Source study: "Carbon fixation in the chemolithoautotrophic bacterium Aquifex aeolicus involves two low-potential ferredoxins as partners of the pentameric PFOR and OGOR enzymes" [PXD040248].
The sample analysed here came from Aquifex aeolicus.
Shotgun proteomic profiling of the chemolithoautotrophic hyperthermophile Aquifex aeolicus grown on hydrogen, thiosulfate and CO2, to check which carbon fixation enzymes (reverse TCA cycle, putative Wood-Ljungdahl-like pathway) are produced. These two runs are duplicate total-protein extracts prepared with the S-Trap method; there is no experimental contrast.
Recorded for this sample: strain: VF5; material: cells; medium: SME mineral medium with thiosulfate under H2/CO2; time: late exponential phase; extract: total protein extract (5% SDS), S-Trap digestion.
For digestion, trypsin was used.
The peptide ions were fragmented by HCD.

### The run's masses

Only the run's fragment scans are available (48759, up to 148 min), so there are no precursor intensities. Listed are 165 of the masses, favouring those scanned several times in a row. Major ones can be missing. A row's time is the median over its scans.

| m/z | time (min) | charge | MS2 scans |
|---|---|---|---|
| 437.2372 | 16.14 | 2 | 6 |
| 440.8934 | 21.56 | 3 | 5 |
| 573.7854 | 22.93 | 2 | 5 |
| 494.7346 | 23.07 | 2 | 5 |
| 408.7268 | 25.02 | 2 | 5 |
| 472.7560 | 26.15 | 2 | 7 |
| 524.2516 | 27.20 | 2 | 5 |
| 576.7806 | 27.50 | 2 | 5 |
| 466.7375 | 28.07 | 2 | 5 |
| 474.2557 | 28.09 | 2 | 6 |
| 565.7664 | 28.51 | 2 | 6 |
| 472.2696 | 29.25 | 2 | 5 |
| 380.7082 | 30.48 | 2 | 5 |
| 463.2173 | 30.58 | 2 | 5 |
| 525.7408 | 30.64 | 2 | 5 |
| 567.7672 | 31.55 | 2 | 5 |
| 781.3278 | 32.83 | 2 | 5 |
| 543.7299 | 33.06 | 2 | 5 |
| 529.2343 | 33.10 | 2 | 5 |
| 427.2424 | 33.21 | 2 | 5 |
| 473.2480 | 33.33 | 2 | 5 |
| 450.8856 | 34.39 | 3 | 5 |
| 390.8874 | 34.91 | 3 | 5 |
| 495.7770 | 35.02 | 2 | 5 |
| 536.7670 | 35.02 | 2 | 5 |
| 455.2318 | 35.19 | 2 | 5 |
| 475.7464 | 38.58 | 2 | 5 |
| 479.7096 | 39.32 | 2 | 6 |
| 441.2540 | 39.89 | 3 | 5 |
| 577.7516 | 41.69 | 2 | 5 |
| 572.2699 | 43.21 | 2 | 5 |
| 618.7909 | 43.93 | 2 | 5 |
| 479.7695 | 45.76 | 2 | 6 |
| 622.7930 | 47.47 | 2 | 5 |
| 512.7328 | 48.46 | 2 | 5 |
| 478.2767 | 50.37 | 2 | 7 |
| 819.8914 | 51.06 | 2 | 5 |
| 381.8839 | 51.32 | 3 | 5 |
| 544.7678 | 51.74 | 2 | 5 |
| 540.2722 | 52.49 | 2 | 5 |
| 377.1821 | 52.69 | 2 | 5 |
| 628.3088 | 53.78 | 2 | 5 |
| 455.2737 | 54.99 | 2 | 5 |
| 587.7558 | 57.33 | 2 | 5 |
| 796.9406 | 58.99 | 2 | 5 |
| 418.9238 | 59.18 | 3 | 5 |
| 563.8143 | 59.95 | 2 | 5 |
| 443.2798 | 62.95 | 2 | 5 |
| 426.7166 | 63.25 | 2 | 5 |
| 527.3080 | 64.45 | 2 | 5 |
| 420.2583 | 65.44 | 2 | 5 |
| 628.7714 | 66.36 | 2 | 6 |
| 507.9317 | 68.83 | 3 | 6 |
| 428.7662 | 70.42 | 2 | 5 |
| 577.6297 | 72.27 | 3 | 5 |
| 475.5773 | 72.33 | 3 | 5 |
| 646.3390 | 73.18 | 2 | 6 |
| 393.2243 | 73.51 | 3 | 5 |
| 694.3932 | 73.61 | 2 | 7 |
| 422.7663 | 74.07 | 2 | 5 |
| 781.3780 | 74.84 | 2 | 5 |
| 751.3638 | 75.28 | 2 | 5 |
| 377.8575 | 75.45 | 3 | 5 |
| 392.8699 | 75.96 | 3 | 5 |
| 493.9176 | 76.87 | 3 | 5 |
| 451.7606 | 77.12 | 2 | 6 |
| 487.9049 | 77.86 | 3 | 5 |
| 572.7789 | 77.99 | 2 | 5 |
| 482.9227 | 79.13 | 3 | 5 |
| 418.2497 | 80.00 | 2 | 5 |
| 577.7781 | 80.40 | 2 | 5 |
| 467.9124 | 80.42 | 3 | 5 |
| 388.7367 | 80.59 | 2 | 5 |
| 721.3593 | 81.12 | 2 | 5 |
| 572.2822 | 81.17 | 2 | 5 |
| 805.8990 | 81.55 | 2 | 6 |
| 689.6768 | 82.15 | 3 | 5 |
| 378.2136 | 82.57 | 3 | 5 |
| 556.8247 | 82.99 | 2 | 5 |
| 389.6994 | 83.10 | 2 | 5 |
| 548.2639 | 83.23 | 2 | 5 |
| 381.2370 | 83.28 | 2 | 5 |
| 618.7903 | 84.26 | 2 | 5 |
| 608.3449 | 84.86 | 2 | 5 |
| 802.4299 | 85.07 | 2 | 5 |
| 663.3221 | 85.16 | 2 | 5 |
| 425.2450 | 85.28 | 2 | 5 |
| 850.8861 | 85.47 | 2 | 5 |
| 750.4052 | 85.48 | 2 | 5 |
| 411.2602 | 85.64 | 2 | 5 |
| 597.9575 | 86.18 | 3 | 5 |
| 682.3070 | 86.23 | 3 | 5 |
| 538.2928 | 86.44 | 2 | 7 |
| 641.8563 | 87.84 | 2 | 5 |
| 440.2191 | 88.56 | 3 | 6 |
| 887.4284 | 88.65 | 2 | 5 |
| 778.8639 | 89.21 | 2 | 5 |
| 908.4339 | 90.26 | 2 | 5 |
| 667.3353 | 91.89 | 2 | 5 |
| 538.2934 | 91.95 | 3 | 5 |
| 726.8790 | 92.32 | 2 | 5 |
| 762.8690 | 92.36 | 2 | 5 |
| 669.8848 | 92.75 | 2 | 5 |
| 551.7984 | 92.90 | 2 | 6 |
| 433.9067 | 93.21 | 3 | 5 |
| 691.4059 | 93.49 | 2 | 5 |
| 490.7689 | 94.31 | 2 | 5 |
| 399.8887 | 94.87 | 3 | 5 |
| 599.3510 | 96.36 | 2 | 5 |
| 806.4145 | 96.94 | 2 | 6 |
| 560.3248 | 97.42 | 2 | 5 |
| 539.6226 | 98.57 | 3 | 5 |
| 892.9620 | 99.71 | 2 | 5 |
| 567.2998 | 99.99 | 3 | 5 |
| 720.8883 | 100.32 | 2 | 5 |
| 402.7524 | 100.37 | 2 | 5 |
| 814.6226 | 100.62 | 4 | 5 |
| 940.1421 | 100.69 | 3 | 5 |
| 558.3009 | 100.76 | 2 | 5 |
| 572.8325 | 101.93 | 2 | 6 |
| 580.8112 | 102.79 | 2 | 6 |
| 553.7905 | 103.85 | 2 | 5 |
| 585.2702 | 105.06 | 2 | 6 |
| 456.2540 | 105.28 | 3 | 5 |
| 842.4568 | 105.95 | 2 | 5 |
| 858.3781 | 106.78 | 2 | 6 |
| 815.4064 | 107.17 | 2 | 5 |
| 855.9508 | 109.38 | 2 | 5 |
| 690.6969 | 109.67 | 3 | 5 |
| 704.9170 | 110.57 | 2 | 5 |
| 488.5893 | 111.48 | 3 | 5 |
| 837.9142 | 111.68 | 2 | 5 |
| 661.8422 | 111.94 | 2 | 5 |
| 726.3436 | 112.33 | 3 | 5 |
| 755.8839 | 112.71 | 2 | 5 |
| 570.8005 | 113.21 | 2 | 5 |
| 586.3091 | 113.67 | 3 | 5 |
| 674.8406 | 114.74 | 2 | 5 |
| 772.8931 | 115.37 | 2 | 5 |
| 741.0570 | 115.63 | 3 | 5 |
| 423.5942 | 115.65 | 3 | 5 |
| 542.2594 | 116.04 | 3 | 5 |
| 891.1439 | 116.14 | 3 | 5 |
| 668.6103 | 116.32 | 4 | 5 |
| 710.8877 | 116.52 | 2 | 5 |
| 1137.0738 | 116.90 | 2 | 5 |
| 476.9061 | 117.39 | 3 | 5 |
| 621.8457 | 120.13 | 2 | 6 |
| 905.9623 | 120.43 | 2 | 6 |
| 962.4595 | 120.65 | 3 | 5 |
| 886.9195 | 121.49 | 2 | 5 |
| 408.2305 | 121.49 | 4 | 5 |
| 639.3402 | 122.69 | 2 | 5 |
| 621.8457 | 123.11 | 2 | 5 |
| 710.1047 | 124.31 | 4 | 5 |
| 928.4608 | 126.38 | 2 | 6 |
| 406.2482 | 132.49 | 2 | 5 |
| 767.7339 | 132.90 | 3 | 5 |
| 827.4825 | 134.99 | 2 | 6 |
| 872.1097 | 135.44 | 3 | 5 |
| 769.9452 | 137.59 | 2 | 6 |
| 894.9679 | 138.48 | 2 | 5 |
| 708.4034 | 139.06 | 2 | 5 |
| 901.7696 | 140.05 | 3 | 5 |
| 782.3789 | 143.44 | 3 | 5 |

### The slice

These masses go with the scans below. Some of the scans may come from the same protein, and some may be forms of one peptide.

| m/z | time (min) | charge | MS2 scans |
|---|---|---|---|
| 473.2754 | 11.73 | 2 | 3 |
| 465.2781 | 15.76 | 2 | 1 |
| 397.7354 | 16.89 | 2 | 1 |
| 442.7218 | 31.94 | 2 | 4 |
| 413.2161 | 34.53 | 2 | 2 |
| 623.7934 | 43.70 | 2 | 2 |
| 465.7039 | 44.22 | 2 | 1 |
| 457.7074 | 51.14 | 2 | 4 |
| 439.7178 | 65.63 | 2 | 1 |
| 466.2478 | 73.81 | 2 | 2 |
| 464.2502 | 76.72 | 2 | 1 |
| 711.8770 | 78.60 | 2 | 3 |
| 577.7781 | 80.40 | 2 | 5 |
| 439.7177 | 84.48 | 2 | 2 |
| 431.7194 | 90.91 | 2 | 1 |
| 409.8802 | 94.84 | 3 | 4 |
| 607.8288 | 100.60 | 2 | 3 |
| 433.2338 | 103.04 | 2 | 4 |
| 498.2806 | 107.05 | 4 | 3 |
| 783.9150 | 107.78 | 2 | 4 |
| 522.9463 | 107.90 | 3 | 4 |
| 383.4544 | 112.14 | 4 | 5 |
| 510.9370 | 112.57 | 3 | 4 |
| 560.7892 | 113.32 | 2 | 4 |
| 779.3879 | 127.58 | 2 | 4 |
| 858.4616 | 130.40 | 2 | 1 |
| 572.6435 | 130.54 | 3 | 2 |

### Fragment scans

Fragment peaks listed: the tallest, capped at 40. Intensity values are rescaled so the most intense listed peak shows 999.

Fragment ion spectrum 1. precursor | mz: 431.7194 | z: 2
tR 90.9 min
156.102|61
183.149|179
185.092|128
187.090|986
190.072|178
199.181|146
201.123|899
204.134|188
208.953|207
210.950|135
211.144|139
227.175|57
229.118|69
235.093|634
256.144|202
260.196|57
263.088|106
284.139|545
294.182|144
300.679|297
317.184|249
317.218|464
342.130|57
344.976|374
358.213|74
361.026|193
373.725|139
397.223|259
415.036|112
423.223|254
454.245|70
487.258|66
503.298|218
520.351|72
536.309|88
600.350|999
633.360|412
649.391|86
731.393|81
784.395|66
Annotated peaks: [(204.134, "y2"), (235.093, "a2"), (263.088, "b2"), (300.679, "y5²⁺"), (317.218, "y3"), (342.130, "b3-H2O"), (397.223, "internal PWL"), (454.245, "internal PWLG"), (503.298, "y4"), (600.350, "y5"), (731.393, "y6")]
Proposed sequence: MMPWLGK (99%)

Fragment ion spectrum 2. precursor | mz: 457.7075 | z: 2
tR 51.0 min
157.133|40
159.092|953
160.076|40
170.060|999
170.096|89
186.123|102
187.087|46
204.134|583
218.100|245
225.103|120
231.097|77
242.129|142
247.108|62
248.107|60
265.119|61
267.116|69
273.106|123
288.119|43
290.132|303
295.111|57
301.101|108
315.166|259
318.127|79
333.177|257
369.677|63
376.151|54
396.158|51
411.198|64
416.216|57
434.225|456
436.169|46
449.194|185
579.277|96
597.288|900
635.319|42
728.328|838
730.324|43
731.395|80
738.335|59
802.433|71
Annotated peaks: [(159.092, "imm. W"), (186.123, "y2-H2O"), (204.134, "y2"), (231.097, "internal TE"), (247.108, "internal YT-H2O"), (265.119, "internal YT"), (267.116, "internal MY-CO"), (288.119, "internal TEG"), (290.132, "a2"), (295.111, "internal MY"), (315.166, "y3-H2O"), (318.127, "b2"), (333.177, "y3"), (396.158, "internal MYT"), (416.216, "y4-H2O"), (434.225, "y4"), (449.194, "prec-NH3²⁺"), (579.277, "y5-H2O"), (597.288, "y5"), (728.328, "y6")]
Proposed sequence: WMYTEGK (99%)

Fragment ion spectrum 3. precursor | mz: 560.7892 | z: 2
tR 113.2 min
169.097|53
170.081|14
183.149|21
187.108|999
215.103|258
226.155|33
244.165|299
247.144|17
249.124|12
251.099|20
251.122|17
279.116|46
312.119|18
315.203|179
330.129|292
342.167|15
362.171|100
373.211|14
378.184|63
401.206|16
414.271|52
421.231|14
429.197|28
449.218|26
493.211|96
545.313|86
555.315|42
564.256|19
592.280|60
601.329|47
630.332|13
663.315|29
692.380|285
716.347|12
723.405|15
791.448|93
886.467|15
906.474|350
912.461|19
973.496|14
Annotated peaks: [(169.097, "internal AP"), (187.108, "a2"), (215.103, "b2"), (226.155, "y2-H2O"), (244.165, "y2"), (247.144, "internal VF"), (251.122, "internal FM-CO"), (279.116, "internal FM"), (312.119, "b3-H2O"), (315.203, "y3"), (330.129, "b3"), (362.171, "internal DVF"), (378.184, "internal VFM"), (401.206, "a4"), (414.271, "y4"), (429.197, "b4"), (493.211, "internal DVFM"), (545.313, "y5"), (692.380, "y6"), (791.448, "y7"), (906.474, "y8")]
Proposed sequence: DVDVFMVAPK (99%)

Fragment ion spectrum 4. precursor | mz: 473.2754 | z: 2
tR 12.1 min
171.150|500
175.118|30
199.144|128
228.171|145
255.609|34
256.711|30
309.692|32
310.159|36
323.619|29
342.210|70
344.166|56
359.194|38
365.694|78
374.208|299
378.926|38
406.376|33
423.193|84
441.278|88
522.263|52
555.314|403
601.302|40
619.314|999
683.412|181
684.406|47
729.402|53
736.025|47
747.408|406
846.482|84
Annotated peaks: [(171.150, "a2"), (199.144, "b2"), (228.171, "internal VK"), (310.159, "y5²⁺"), (342.210, "y6-CH4SO²⁺"), (344.166, "internal PVM[Oxidation]"), (359.194, "y3-CH4SO"), (365.694, "y6-NH3²⁺"), (374.208, "y6²⁺"), (423.193, "y3"), (441.278, "prec-CH4SO²⁺"), (522.263, "y4"), (555.314, "y5-CH4SO"), (601.302, "y5-H2O"), (619.314, "y5"), (683.412, "y6-CH4SO"), (729.402, "y6-H2O"), (747.408, "y6"), (846.482, "y7")]
Proposed sequence: VVKPVM[Oxidation]EK (99%)

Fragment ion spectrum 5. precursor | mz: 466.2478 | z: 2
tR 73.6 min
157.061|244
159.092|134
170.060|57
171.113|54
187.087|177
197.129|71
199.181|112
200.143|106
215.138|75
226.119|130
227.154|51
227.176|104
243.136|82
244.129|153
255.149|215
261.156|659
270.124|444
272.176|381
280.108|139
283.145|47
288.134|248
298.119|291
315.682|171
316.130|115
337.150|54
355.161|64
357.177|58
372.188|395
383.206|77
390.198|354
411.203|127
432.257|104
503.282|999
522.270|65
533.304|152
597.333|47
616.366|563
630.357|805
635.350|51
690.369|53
Annotated peaks: [(159.092, "imm. W"), (199.181, "internal IL-CO"), (215.138, "internal LE-CO"), (227.176, "internal IL"), (243.136, "internal LE"), (244.129, "y2-NH3"), (261.156, "y2"), (288.134, "a2"), (298.119, "b2-H2O"), (316.130, "b2"), (357.177, "internal LEN"), (372.188, "y3-H2O"), (390.198, "y3"), (411.203, "b3-H2O"), (503.282, "y4"), (616.366, "y5")]
Proposed sequence: EWILENK (99%)

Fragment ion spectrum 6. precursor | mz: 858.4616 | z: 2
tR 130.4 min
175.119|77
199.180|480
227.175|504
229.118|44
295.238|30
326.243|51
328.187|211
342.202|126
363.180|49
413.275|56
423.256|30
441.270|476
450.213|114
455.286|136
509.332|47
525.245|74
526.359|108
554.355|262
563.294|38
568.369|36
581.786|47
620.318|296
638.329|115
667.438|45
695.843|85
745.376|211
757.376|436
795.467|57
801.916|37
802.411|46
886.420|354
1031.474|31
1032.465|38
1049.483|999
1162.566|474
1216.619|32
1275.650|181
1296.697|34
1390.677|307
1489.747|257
Annotated peaks: [(175.119, "y1"), (199.180, "a2"), (227.175, "b2"), (229.118, "internal DL"), (326.243, "b3"), (328.187, "internal IVD"), (342.202, "internal DLI"), (363.180, "y3"), (413.275, "a4"), (423.256, "b4-H2O"), (441.270, "b4"), (450.213, "y4"), (525.245, "y9²⁺"), (526.359, "a5"), (554.355, "b5"), (563.294, "y5"), (581.786, "y10²⁺"), (620.318, "y6"), (638.329, "y11²⁺"), (667.438, "b6"), (695.843, "y12²⁺"), (745.376, "y13²⁺"), (757.376, "y7"), (801.916, "y14²⁺"), (802.411, "y14²⁺+i"), (886.420, "y8"), (1031.474, "y9-H2O"), (1032.465, "y9-NH3"), (1049.483, "y9"), (1162.566, "y10"), (1275.650, "y11"), (1390.677, "y12"), (1489.747, "y13")]
Proposed sequence: LIVDLIYEHGISGMR (99%)

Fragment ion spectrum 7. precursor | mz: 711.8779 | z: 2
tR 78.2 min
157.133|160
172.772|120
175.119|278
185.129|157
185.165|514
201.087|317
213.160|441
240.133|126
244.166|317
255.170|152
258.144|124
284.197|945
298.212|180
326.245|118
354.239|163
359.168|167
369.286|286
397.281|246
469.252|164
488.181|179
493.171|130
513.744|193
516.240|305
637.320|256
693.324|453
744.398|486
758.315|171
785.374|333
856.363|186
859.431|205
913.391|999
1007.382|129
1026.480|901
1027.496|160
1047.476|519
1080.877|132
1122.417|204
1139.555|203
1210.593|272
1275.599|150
Annotated peaks: [(157.133, "internal IA-CO"), (185.129, "internal IA"), (185.165, "a2"), (213.160, "b2"), (284.197, "b3"), (298.212, "internal IAI"), (369.286, "a4"), (397.281, "b4"), (513.744, "y10²⁺"), (856.363, "y8"), (913.391, "y9"), (1026.480, "y10"), (1139.555, "y11"), (1210.593, "y12")]
Proposed sequence: VIAILGYGSQGHAH (90%)

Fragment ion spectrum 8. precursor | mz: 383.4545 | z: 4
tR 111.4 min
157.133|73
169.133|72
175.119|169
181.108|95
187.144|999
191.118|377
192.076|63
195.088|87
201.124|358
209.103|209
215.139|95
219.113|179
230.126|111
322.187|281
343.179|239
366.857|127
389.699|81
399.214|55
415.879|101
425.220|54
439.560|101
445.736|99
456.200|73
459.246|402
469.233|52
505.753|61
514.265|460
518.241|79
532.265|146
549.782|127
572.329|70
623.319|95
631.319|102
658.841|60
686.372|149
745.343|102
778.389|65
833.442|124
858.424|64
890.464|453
Annotated peaks: [(175.119, "y1"), (181.108, "internal AH-CO"), (187.144, "a2"), (191.118, "internal AF-CO"), (195.088, "internal HG"), (209.103, "internal AH"), (215.139, "b2"), (219.113, "internal AF"), (230.126, "y3²⁺"), (322.187, "y2"), (343.179, "y8³⁺"), (366.857, "y9³⁺"), (415.879, "y10³⁺"), (439.560, "y11³⁺"), (445.736, "y7²⁺"), (456.200, "internal HGFN"), (459.246, "y3"), (505.753, "y8-NH3²⁺"), (514.265, "y8²⁺"), (549.782, "y9²⁺"), (572.329, "y4"), (623.319, "y10²⁺"), (658.841, "y11²⁺"), (686.372, "y5"), (833.442, "y6"), (890.464, "y7")]
Proposed sequence: TLAFAHGFNIHFR (99%)

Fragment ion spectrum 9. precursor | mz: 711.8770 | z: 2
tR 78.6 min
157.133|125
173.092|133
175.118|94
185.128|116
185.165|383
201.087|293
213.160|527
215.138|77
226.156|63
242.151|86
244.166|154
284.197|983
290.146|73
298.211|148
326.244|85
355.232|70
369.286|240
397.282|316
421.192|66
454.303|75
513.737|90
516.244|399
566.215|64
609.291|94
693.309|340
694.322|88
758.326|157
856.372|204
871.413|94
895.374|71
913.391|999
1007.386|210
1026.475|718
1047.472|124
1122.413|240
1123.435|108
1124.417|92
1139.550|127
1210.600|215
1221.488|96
The same precursor as scan 7 and at about the same time. Recurring here: that scan's b3, b4, y8, y9, y10, y10²⁺, y11 and y12.
Annotated peaks: [(157.133, "internal IA-CO"), (185.128, "internal IA"), (185.165, "a2"), (213.160, "b2"), (284.197, "b3"), (298.211, "internal IAI"), (355.232, "internal AILG"), (369.286, "a4"), (397.282, "b4"), (421.192, "y4"), (513.737, "y10²⁺"), (693.309, "y7"), (856.372, "y8"), (895.374, "y9-H2O"), (913.391, "y9"), (1026.475, "y10"), (1139.550, "y11"), (1210.600, "y12")]
Proposed sequence: VIAILGYGSQGHAH (99%)

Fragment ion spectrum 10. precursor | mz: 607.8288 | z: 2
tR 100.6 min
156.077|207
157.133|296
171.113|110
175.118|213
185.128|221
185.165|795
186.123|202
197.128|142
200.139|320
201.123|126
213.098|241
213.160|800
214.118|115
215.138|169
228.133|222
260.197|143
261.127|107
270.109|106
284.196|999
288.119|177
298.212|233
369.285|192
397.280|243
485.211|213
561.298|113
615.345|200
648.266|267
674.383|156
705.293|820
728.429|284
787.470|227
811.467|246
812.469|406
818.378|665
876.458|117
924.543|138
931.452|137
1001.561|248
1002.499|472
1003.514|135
Against scan 9, the neutral mass is about 208.10 Da lighter. Shared peaks include scan 9's b2, b3 and b4. Moved by the same mass: that scan's y4 to 213.098 (y2 here), y7 to 485.211 (y5 here), y8 to 648.266 (y6 here), y9 to 705.293 (y7 here), y10 to 818.378 (y8 here).
Annotated peaks: [(156.077, "y1"), (157.133, "internal IA-CO"), (171.113, "internal LG"), (185.128, "internal IA"), (185.165, "a2"), (213.098, "y2"), (213.160, "b2"), (284.196, "b3"), (298.212, "internal IAI"), (369.285, "a4"), (397.280, "b4"), (485.211, "y5"), (648.266, "y6"), (705.293, "y7"), (787.470, "b8"), (818.378, "y8"), (1002.499, "y10")]
Proposed sequence: VIAILGYGSQGH (99%)

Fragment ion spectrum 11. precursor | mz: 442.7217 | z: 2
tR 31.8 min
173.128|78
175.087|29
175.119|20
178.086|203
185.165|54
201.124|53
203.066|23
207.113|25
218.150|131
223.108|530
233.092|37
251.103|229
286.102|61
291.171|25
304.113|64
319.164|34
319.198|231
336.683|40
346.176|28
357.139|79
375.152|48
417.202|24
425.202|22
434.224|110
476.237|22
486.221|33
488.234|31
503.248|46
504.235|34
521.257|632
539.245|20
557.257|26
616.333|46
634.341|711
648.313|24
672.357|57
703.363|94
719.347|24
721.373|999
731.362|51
Annotated peaks: [(201.124, "y2-NH3"), (203.066, "internal SD"), (218.150, "y2"), (223.108, "a2"), (233.092, "b2-H2O"), (251.103, "b2"), (286.102, "internal SDT-H2O"), (304.113, "internal SDT"), (319.198, "y3"), (346.176, "b3-H2O"), (375.152, "internal SDTA"), (417.202, "y4-NH3"), (434.224, "y4"), (503.248, "y5-H2O"), (504.235, "y5-NH3"), (521.257, "y5"), (616.333, "y6-H2O"), (634.341, "y6"), (703.363, "y7-H2O"), (721.373, "y7")]
Proposed sequence: YSISDTAK (99%)

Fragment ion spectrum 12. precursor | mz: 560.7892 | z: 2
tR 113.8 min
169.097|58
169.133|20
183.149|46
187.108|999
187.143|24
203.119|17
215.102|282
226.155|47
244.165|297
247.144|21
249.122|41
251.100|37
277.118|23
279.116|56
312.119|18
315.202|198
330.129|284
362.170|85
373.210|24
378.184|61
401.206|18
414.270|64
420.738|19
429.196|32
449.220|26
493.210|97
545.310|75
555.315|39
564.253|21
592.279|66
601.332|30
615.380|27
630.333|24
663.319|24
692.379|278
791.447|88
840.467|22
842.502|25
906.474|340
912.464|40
The same precursor as scan 3. Shared peaks include that scan's b4, y2, y3, y4, y5, y6, y7 and y8.
Annotated peaks: [(169.097, "internal AP"), (187.108, "a2"), (215.102, "b2"), (226.155, "y2-H2O"), (244.165, "y2"), (247.144, "internal VF"), (279.116, "internal FM"), (312.119, "b3-H2O"), (315.202, "y3"), (330.129, "b3"), (362.170, "internal DVF"), (378.184, "internal VFM"), (401.206, "a4"), (414.270, "y4"), (429.196, "b4"), (449.220, "internal FMVA"), (493.210, "internal DVFM"), (545.310, "y5"), (692.379, "y6"), (791.447, "y7"), (906.474, "y8")]
Proposed sequence: DVDVFMVAPK (99%)

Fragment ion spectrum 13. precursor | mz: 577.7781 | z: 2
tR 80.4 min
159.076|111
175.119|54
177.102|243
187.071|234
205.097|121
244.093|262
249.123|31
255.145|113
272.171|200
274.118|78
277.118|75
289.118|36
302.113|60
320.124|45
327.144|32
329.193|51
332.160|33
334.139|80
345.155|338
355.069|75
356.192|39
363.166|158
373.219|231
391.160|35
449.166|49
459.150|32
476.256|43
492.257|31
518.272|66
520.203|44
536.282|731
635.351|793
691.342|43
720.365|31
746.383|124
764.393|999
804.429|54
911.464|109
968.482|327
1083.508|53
Annotated peaks: [(159.076, "a2"), (175.119, "y1"), (177.102, "internal GF-CO"), (187.071, "b2"), (205.097, "internal GF"), (244.093, "b3"), (249.123, "internal FE-CO"), (255.145, "y2-NH3"), (272.171, "y2"), (277.118, "internal FE"), (320.124, "internal DGF"), (334.139, "internal GFE"), (356.192, "y3-NH3"), (363.166, "a4"), (373.219, "y3"), (391.160, "b4"), (449.166, "internal DGFE"), (518.272, "y4-H2O"), (520.203, "b5"), (536.282, "y4"), (635.351, "y5"), (746.383, "y6-H2O"), (764.393, "y6"), (911.464, "y7"), (968.482, "y8"), (1083.508, "y9")]
Proposed sequence: ADGFEVYTPR (99%)

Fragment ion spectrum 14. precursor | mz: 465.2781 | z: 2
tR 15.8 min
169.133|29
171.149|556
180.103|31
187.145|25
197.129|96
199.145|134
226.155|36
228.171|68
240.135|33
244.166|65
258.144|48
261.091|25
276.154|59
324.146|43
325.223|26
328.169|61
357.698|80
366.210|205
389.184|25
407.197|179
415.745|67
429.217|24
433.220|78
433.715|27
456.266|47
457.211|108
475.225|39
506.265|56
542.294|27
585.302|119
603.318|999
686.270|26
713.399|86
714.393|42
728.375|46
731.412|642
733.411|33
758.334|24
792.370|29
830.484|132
Relative to scan 4, the neutral mass is about 15.99 Da lighter. Recurring here: scan 4's b2. Shifted by that mass, divided by the ion's charge: that scan's y3 to 407.197, y4 to 506.265, y5 to 603.318, y6 to 731.412, y6²⁺ to 366.210.
Annotated peaks: [(169.133, "internal PV-CO"), (171.149, "a2"), (197.129, "internal PV"), (199.145, "b2"), (226.155, "internal KP"), (228.171, "internal VK"), (258.144, "y2-H2O"), (261.091, "internal ME"), (276.154, "y2"), (325.223, "internal VKP"), (328.169, "internal PVM"), (357.698, "y6-NH3²⁺"), (366.210, "y6²⁺"), (389.184, "y3-H2O"), (407.197, "y3"), (415.745, "y7²⁺"), (456.266, "internal KPVM"), (457.211, "internal PVME"), (506.265, "y4"), (585.302, "y5-H2O"), (603.318, "y5"), (713.399, "y6-H2O"), (714.393, "y6-NH3"), (731.412, "y6"), (830.484, "y7")]
Proposed sequence: VVKPVMEK (99%)

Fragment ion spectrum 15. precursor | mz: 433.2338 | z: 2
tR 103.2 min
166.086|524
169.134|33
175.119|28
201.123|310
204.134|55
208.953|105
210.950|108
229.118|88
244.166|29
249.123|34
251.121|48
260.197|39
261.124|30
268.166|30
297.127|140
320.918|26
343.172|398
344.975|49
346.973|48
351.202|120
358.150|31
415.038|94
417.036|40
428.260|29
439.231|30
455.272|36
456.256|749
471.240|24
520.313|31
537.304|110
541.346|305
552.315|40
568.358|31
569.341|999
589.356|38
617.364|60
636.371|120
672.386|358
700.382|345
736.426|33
Annotated peaks: [(166.086, "y1"), (201.123, "internal DI-CO"), (229.118, "internal DI"), (297.127, "y2"), (343.172, "b3"), (428.260, "a4"), (439.231, "b4-NH3"), (456.256, "b4"), (541.346, "a5"), (552.315, "b5-NH3"), (569.341, "b5"), (672.386, "a6"), (700.382, "b6")]
Proposed sequence: RADIIMF (95%)

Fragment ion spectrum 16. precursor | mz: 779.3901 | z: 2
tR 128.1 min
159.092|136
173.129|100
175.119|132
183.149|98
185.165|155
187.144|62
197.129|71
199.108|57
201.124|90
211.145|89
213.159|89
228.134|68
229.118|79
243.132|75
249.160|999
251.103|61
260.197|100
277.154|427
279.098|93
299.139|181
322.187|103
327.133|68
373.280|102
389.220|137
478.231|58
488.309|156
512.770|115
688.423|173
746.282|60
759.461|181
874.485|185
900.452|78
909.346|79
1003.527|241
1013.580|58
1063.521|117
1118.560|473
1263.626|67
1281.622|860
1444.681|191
Annotated peaks: [(173.129, "internal SL-CO"), (201.124, "internal SL"), (229.118, "internal LD"), (249.160, "a2"), (251.103, "internal YD-CO"), (260.197, "y2"), (277.154, "b2"), (279.098, "internal YD"), (299.139, "internal YY-CO"), (327.133, "internal YY"), (373.280, "y3"), (488.309, "y4"), (688.423, "y6"), (759.461, "y7"), (874.485, "y8"), (1003.527, "y9"), (1118.560, "y10"), (1281.622, "y11"), (1444.681, "y12")]
Proposed sequence: IYYDEDASLDILK (99%)

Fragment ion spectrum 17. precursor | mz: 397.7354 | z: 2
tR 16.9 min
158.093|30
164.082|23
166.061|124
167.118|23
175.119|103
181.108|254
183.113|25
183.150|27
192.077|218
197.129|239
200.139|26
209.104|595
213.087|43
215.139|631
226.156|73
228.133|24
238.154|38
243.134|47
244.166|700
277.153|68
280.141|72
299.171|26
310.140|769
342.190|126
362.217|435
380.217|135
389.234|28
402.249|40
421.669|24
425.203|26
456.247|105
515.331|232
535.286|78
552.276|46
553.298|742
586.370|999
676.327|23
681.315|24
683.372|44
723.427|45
Annotated peaks: [(158.093, "y1-NH3"), (175.119, "y1"), (181.108, "a2"), (209.104, "b2"), (280.141, "b3"), (299.171, "internal ALN"), (362.217, "y6²⁺"), (402.249, "y3"), (515.331, "y4"), (586.370, "y5"), (723.427, "y6")]
Proposed sequence: AHALNLR (98%)

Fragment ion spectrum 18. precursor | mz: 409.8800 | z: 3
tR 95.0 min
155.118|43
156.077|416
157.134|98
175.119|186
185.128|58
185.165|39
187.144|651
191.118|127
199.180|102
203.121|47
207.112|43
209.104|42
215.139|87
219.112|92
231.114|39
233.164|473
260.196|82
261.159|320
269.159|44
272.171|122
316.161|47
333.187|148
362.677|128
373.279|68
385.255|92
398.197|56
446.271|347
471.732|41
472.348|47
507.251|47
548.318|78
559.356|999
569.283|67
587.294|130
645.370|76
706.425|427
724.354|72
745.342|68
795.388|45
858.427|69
Relative to scan 8, this peptide measures about 303.17 Da lighter. Shared peaks include scan 8's b2. Moved by the same mass, divided by the ion's charge: scan 8's y3 to 156.077 (y1 here), y4 to 269.159 (y2 here), y7 to 587.294 (y5 here), y8²⁺ to 362.677 (y6²⁺ here), y9²⁺ to 398.197 (y7²⁺ here).
Annotated peaks: [(156.077, "y1"), (187.144, "a2"), (215.139, "b2"), (269.159, "y2"), (362.677, "y6²⁺"), (398.197, "y7²⁺"), (471.732, "y8²⁺"), (507.251, "y9²⁺"), (587.294, "y5"), (724.354, "y6"), (795.388, "y7")]
Proposed sequence: TLAFAHGFNIH (99%)

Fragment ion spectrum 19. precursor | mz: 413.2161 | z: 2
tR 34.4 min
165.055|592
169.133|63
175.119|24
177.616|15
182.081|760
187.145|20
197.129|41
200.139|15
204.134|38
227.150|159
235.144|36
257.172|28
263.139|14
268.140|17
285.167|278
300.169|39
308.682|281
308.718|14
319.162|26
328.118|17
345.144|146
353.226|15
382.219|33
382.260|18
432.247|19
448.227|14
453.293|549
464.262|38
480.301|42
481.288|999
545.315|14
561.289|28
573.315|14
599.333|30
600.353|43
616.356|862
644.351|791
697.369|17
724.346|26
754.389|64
Annotated peaks: [(169.133, "internal PV-CO"), (182.081, "y1"), (197.129, "internal PV"), (235.144, "internal VY-CO"), (257.172, "a3"), (263.139, "internal VY"), (268.140, "b3-NH3"), (285.167, "b3"), (345.144, "y2"), (382.219, "b4"), (453.293, "a5"), (464.262, "b5-NH3"), (481.288, "b5"), (616.356, "a6"), (644.351, "b6"), (697.369, "y5"), (754.389, "y6")]
Proposed sequence: AGRPVYY (99%)

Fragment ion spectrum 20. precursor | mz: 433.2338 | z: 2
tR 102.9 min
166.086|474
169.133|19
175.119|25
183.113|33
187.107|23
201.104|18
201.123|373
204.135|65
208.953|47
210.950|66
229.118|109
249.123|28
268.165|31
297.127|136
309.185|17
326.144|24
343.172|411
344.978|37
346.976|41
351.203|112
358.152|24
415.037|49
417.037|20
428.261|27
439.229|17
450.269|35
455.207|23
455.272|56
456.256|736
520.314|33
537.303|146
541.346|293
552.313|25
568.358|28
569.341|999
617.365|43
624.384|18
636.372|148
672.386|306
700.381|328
The same precursor as scan 15 and at about the same time. The peaks in common include that scan's b3, b4, b5, b6, y1 and y2.
Annotated peaks: [(166.086, "y1"), (201.123, "internal DI-CO"), (229.118, "internal DI"), (297.127, "y2"), (326.144, "b3-NH3"), (343.172, "b3"), (428.261, "a4"), (439.229, "b4-NH3"), (456.256, "b4"), (541.346, "a5"), (552.313, "b5-NH3"), (569.341, "b5"), (672.386, "a6"), (700.381, "b6")]
Proposed sequence: RADIIMF (95%)

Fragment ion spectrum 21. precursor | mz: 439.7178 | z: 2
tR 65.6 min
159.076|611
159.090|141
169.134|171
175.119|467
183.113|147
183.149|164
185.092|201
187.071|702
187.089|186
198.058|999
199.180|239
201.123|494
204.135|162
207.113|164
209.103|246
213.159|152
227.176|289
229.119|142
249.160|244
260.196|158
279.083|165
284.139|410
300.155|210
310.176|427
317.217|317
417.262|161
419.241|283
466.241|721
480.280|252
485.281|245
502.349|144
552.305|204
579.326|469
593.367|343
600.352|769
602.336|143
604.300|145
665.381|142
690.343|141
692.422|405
Annotated peaks: [(159.090, "imm. W"), (204.135, "y2"), (279.083, "b2"), (317.217, "y3"), (600.352, "y5")]
Proposed sequence: M[Oxidation]MPWLGK (50%); MM[Oxidation]PWLGK (40%)

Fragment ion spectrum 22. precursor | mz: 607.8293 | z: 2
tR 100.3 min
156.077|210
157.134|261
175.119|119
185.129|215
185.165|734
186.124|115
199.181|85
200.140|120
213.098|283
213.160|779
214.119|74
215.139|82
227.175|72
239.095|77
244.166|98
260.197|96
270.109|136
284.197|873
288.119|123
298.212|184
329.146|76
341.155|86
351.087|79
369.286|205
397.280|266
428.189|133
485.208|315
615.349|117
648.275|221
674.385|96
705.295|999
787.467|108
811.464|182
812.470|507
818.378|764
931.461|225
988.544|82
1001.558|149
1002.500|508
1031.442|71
Same precursor as scan 10 and at about the same time. Recurring here: scan 10's b8, y1, y2, y5, y6, y7, y8 and y10.
Annotated peaks: [(156.077, "y1"), (157.134, "internal IA-CO"), (185.129, "internal IA"), (185.165, "a2"), (199.181, "internal IL-CO"), (213.098, "y2"), (213.160, "b2"), (227.175, "internal IL"), (284.197, "b3"), (298.212, "internal IAI"), (341.155, "y3"), (369.286, "a4"), (397.280, "b4"), (428.189, "y4"), (485.208, "y5"), (648.275, "y6"), (705.295, "y7"), (787.467, "b8"), (818.378, "y8"), (931.461, "y9"), (1002.500, "y10")]
Proposed sequence: VIAILGYGSQGH (99%)

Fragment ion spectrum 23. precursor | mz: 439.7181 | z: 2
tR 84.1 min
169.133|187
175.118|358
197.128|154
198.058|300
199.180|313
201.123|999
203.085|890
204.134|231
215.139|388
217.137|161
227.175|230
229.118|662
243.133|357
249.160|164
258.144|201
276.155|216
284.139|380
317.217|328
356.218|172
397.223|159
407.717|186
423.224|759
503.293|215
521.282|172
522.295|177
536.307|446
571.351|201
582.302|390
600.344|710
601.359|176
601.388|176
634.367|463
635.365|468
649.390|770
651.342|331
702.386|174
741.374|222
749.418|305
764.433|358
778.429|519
Annotated peaks: [(204.134, "y2"), (317.217, "y3"), (407.717, "prec-CH4SO²⁺"), (503.293, "y4"), (600.344, "y5")]
Proposed sequence: M[Oxidation]MPWLGK (50%); MM[Oxidation]PWLGK (40%)
Likely interfering peptide: VELIFEK, charge 2, m/z 439.26; its peaks: b2 229.118, y2 276.155, y3 423.224, y4 536.307, y5 649.390, y6 778.429

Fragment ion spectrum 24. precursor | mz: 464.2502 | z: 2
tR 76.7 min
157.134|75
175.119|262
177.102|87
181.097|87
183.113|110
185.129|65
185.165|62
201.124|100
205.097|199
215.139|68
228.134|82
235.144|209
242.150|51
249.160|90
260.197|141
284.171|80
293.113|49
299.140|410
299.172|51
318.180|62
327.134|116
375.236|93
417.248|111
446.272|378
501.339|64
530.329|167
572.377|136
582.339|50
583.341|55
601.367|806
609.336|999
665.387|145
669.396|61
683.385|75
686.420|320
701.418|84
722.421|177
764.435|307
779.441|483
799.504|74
Annotated peaks: [(175.119, "y1"), (299.140, "a2"), (327.134, "b2"), (417.248, "y3"), (530.329, "y4"), (601.367, "y5"), (764.435, "y6")]
Proposed sequence: YYALLER (99%)

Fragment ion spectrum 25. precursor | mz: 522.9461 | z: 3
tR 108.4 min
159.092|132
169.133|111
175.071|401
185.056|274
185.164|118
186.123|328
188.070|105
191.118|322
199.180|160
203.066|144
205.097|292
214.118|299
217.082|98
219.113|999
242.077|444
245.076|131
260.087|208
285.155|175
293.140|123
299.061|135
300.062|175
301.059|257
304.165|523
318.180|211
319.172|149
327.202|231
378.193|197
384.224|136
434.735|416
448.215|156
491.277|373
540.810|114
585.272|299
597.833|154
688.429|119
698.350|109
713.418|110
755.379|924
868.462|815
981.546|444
Annotated peaks: [(175.071, "a2"), (185.056, "b2-H2O"), (186.123, "internal NV-CO"), (203.066, "b2"), (214.118, "internal NV"), (242.077, "b3-H2O"), (260.087, "b3"), (285.155, "internal GLN"), (293.140, "y5²⁺"), (319.172, "y3"), (327.202, "internal LNV"), (378.193, "y7²⁺"), (384.224, "internal GLNV"), (434.735, "y8²⁺"), (448.215, "y4"), (491.277, "y9²⁺"), (540.810, "y10²⁺"), (585.272, "y5"), (597.833, "y11²⁺"), (755.379, "y7"), (868.462, "y8"), (981.546, "y9")]
Proposed sequence: DSGLNVIIGLHEGSR (99%)

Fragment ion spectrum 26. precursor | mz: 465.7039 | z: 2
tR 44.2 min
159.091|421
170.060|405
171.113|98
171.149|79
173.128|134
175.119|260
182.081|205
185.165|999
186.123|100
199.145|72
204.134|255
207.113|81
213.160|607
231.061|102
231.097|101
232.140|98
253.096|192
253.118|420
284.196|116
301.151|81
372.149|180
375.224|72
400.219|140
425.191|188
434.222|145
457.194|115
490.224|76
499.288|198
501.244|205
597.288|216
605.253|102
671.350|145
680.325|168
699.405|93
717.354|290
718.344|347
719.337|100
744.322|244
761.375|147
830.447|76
Relative to scan 2, the neutral mass is about 15.99 Da heavier. The peaks in common include scan 2's y2, y4 and y5. Shifted by that mass: that scan's y6 to 744.322.
Annotated peaks: [(159.091, "imm. W"), (186.123, "y2-H2O"), (204.134, "y2"), (434.222, "y4"), (457.194, "prec-NH3²⁺"), (597.288, "y5"), (680.325, "y6-CH4SO"), (744.322, "y6")]
Proposed sequence: WM[Oxidation]YTEGK (99%)

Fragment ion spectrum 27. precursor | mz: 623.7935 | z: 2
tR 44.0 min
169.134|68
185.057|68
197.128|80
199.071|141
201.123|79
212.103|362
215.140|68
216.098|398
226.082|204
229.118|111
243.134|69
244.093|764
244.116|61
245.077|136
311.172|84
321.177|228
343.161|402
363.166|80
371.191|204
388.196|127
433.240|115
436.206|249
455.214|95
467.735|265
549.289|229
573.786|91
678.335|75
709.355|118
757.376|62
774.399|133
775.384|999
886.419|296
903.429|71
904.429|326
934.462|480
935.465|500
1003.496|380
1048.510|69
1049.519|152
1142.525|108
Annotated peaks: [(201.123, "internal EV-CO"), (215.140, "internal EL-CO"), (216.098, "a2"), (226.082, "b2-H2O"), (229.118, "internal EV"), (243.134, "internal EL"), (244.093, "b2"), (321.177, "y3"), (343.161, "b3"), (388.196, "y7²⁺"), (436.206, "y4"), (455.214, "internal EVEP"), (549.289, "y5"), (678.335, "y6"), (757.376, "y7-H2O"), (775.384, "y7"), (886.419, "y8-H2O"), (904.429, "y8"), (1003.496, "y9")]
Proposed sequence: NEVEPELN[Deamidated]SSK (99%)

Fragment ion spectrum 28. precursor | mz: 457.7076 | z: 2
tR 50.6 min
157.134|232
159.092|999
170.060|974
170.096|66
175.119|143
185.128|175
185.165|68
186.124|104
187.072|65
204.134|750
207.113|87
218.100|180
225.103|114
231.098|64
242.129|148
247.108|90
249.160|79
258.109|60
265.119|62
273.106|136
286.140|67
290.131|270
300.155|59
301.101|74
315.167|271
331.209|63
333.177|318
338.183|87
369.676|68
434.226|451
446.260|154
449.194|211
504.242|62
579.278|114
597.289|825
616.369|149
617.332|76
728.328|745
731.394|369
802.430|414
Same precursor as scan 2 and at about the same time. The peaks in common include scan 2's y2, y3, y4, y5 and y6.
Annotated peaks: [(159.092, "imm. W"), (186.124, "y2-H2O"), (187.072, "internal EG"), (204.134, "y2"), (231.098, "internal TE"), (247.108, "internal YT-H2O"), (265.119, "internal YT"), (290.131, "a2"), (315.167, "y3-H2O"), (333.177, "y3"), (434.226, "y4"), (449.194, "prec-NH3²⁺"), (579.278, "y5-H2O"), (597.289, "y5"), (728.328, "y6")]
Proposed sequence: WMYTEGK (99%)
Likely interfering peptide: IADAVLEGK, charge 2, m/z 458.26; its peaks: b2 185.128, b3 300.155, y4 446.260, y6 616.369, y7 731.394, y8 802.430

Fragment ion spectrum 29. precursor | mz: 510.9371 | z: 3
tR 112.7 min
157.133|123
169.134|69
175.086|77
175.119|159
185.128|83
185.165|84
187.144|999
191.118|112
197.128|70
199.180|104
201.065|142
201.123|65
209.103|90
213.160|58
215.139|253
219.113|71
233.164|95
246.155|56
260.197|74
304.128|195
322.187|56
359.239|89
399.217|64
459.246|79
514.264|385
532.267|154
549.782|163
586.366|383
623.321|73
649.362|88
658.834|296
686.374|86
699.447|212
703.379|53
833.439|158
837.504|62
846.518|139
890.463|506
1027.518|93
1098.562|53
The same neutral mass as scan 8, at another charge. Recurring here: scan 8's y3, y5, y6, y7, y8²⁺, y9²⁺, y10²⁺ and y11²⁺.
Annotated peaks: [(157.133, "internal LA-CO"), (175.119, "y1"), (185.128, "internal LA"), (187.144, "a2"), (191.118, "internal AF-CO"), (197.128, "b2-H2O"), (209.103, "internal AH"), (215.139, "b2"), (219.113, "internal AF"), (322.187, "y2"), (459.246, "y3"), (514.264, "y8²⁺"), (549.782, "y9²⁺"), (623.321, "y10²⁺"), (658.834, "y11²⁺"), (686.374, "y5"), (833.439, "y6"), (890.463, "y7"), (1027.518, "y8"), (1098.562, "y9")]
Proposed sequence: TLAFAHGFNIHFR (99%)

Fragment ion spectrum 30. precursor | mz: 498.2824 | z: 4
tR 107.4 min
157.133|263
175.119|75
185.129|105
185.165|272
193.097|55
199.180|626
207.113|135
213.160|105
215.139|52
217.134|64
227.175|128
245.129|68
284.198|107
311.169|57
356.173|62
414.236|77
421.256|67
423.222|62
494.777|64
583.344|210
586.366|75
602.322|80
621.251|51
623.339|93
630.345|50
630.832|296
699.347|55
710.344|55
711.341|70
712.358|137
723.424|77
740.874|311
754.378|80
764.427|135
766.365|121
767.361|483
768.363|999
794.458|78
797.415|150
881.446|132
Relative to scan 7, the neutral mass is about 567.36 Da heavier. Recurring here: that scan's b2 and b3. Shifted by that mass, divided by the ion's charge: that scan's y10²⁺ to 797.415 (y15²⁺ here).
Annotated peaks: [(175.119, "y1"), (185.165, "a2"), (213.160, "b2"), (284.198, "b3"), (494.777, "y9²⁺"), (586.366, "y5"), (602.322, "y11²⁺"), (630.832, "y12²⁺"), (712.358, "y13²⁺"), (723.424, "y6"), (740.874, "y14²⁺"), (794.458, "y7"), (797.415, "y15²⁺")]
Proposed sequence: VIAILGYGSQGHAHALNLR (99%)

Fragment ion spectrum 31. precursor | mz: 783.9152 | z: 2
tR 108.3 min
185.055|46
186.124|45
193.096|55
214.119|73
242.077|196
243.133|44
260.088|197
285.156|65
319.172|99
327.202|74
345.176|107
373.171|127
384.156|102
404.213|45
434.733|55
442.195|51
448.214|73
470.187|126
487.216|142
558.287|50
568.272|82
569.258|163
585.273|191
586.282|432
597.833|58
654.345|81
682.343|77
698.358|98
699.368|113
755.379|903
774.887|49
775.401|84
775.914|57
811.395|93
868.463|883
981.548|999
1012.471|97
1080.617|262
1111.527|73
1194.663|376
The same neutral mass as scan 25, at another charge and at about the same time. Shared peaks include that scan's y3, y4, y5, y7, y8, y8²⁺, y9 and y11²⁺.
Annotated peaks: [(185.055, "b2-H2O"), (186.124, "internal NV-CO"), (214.119, "internal NV"), (242.077, "b3-H2O"), (260.088, "b3"), (285.156, "internal GLN"), (319.172, "y3"), (327.202, "internal LNV"), (345.176, "a4"), (373.171, "b4"), (434.733, "y8²⁺"), (448.214, "y4"), (470.187, "b5-NH3"), (487.216, "b5"), (558.287, "a6"), (568.272, "b6-H2O"), (569.258, "b6-NH3"), (585.273, "y5"), (586.282, "b6"), (597.833, "y11²⁺"), (682.343, "b7-NH3"), (698.358, "y6"), (699.368, "b7"), (755.379, "y7"), (775.401, "prec-NH3²⁺"), (868.463, "y8"), (981.548, "y9"), (1080.617, "y10"), (1194.663, "y11")]
Proposed sequence: DSGLNVIIGLHEGSR (99%)

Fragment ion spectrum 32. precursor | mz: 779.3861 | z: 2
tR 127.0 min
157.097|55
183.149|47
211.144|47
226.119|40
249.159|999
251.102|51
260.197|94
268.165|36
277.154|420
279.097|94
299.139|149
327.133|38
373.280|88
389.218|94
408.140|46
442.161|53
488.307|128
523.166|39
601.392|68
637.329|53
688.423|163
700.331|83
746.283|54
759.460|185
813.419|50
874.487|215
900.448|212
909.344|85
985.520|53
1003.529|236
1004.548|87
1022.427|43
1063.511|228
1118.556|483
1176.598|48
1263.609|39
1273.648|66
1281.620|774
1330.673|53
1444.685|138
The same precursor as scan 16. The peaks in common include scan 16's y4, y6, y7, y8, y9, y10, y11 and y12.
Annotated peaks: [(249.159, "a2"), (251.102, "internal YD-CO"), (260.197, "y2"), (277.154, "b2"), (279.097, "internal YD"), (299.139, "internal YY-CO"), (327.133, "internal YY"), (373.280, "y3"), (408.140, "internal YDE"), (442.161, "internal YYD"), (488.307, "y4"), (523.166, "internal YDED"), (601.392, "y5"), (688.423, "y6"), (759.460, "y7"), (874.487, "y8"), (985.520, "y9-H2O"), (1003.529, "y9"), (1118.556, "y10"), (1263.609, "y11-H2O"), (1281.620, "y11"), (1444.685, "y12")]
Proposed sequence: IYYDEDASLDILK (99%)
Likely interfering peptide: GVAGPLYSISAYTMK, charge 2, m/z 779.40; its peaks: b2 157.097, y6 700.331, y7 813.419, y8 900.448, y9 1063.511, y10 1176.598, y11 1273.648, y12 1330.673

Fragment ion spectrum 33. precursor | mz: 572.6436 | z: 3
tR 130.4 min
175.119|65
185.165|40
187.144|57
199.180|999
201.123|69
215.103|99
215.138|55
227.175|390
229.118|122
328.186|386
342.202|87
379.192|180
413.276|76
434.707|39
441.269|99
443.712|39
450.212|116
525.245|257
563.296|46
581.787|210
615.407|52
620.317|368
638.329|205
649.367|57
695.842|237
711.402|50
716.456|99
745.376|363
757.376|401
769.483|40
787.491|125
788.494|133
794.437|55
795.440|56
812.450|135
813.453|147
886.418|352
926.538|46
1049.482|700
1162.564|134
Same neutral mass as scan 6, at another charge and at about the same time. Shared peaks include scan 6's y8, y9, y9²⁺, y10, y10²⁺, y11²⁺, y12²⁺ and y13²⁺.
Annotated peaks: [(175.119, "y1"), (199.180, "a2"), (201.123, "internal IS"), (215.103, "internal VD"), (227.175, "b2"), (229.118, "internal DL"), (328.186, "internal IVD"), (342.202, "internal DLI"), (379.192, "y7²⁺"), (413.276, "a4"), (434.707, "y8-H2O²⁺"), (441.269, "b4"), (443.712, "y8²⁺"), (450.212, "y4"), (525.245, "y9²⁺"), (563.296, "y5"), (581.787, "y10²⁺"), (620.317, "y6"), (638.329, "y11²⁺"), (695.842, "y12²⁺"), (745.376, "y13²⁺"), (757.376, "y7"), (886.418, "y8"), (1049.482, "y9"), (1162.564, "y10")]
Proposed sequence: LIVDLIYEHGISGMR (99%)
Likely interfering peptide: KPLISGDTLATLEILK, charge 3, m/z 571.35; its peaks: y5 615.407, b7 711.402, y6 716.456, y7 787.491, b8 812.450

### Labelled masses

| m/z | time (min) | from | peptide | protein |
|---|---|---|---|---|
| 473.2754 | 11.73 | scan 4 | VVKPVM[Oxidation]EK | ilvC |
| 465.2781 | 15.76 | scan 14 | VVKPVMEK | ilvC |
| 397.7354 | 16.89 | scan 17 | AHALNLR | ilvC |
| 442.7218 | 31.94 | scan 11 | YSISDTAK | ilvC |
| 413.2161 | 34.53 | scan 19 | AGRPVYY | ilvC |
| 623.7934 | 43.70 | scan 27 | NEVEPELN[Deamidated]SSK | ilvC |
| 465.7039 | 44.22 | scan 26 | WM[Oxidation]YTEGK | ilvC |
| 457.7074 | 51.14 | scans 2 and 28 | WMYTEGK | ilvC |
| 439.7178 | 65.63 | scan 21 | M[Oxidation]MPWLGK (site uncertain) | ilvC |
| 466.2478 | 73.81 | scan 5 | EWILENK | ilvC |
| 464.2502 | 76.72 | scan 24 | YYALLER | ilvC |
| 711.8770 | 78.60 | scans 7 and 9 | VIAILGYGSQGHAH | ilvC |
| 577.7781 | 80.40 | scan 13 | ADGFEVYTPR | ilvC |
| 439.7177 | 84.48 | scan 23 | M[Oxidation]MPWLGK (site uncertain) | ilvC |
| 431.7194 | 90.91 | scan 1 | MMPWLGK | ilvC |
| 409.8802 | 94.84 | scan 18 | TLAFAHGFNIH | ilvC |
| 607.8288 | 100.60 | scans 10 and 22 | VIAILGYGSQGH | ilvC |
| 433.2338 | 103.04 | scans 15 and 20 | RADIIMF | ilvC |
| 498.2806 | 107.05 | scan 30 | VIAILGYGSQGHAHALNLR | ilvC |
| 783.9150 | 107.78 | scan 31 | DSGLNVIIGLHEGSR | ilvC |
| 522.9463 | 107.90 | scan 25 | DSGLNVIIGLHEGSR | ilvC |
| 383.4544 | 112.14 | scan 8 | TLAFAHGFNIHFR | ilvC |
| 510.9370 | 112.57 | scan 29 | TLAFAHGFNIHFR | ilvC |
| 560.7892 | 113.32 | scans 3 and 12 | DVDVFMVAPK | ilvC |
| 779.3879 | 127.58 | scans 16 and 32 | IYYDEDASLDILK | ilvC |
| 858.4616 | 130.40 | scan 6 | LIVDLIYEHGISGMR | ilvC |
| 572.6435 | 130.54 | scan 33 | LIVDLIYEHGISGMR | ilvC |

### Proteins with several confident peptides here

- Scans 1, 2, 3, 4, 5, 6, 7, 8, 9, 10, 11, 12, 13, 14, 15, 16, 17, 18, 19, 20, 21, 22, 23, 24, 25, 26, 27, 28, 29, 30, 31, 32 and 33: 20 peptides of Ketol-acid reductoisomerase (NADP(+)) (ilvC, O67289). These scans cover residues 4-16, 19-52, 59-68, 73-79, 92-115, 122-131, 139-145, 234-256, 269-276, 289-307 and 323-329 of its 333 residues.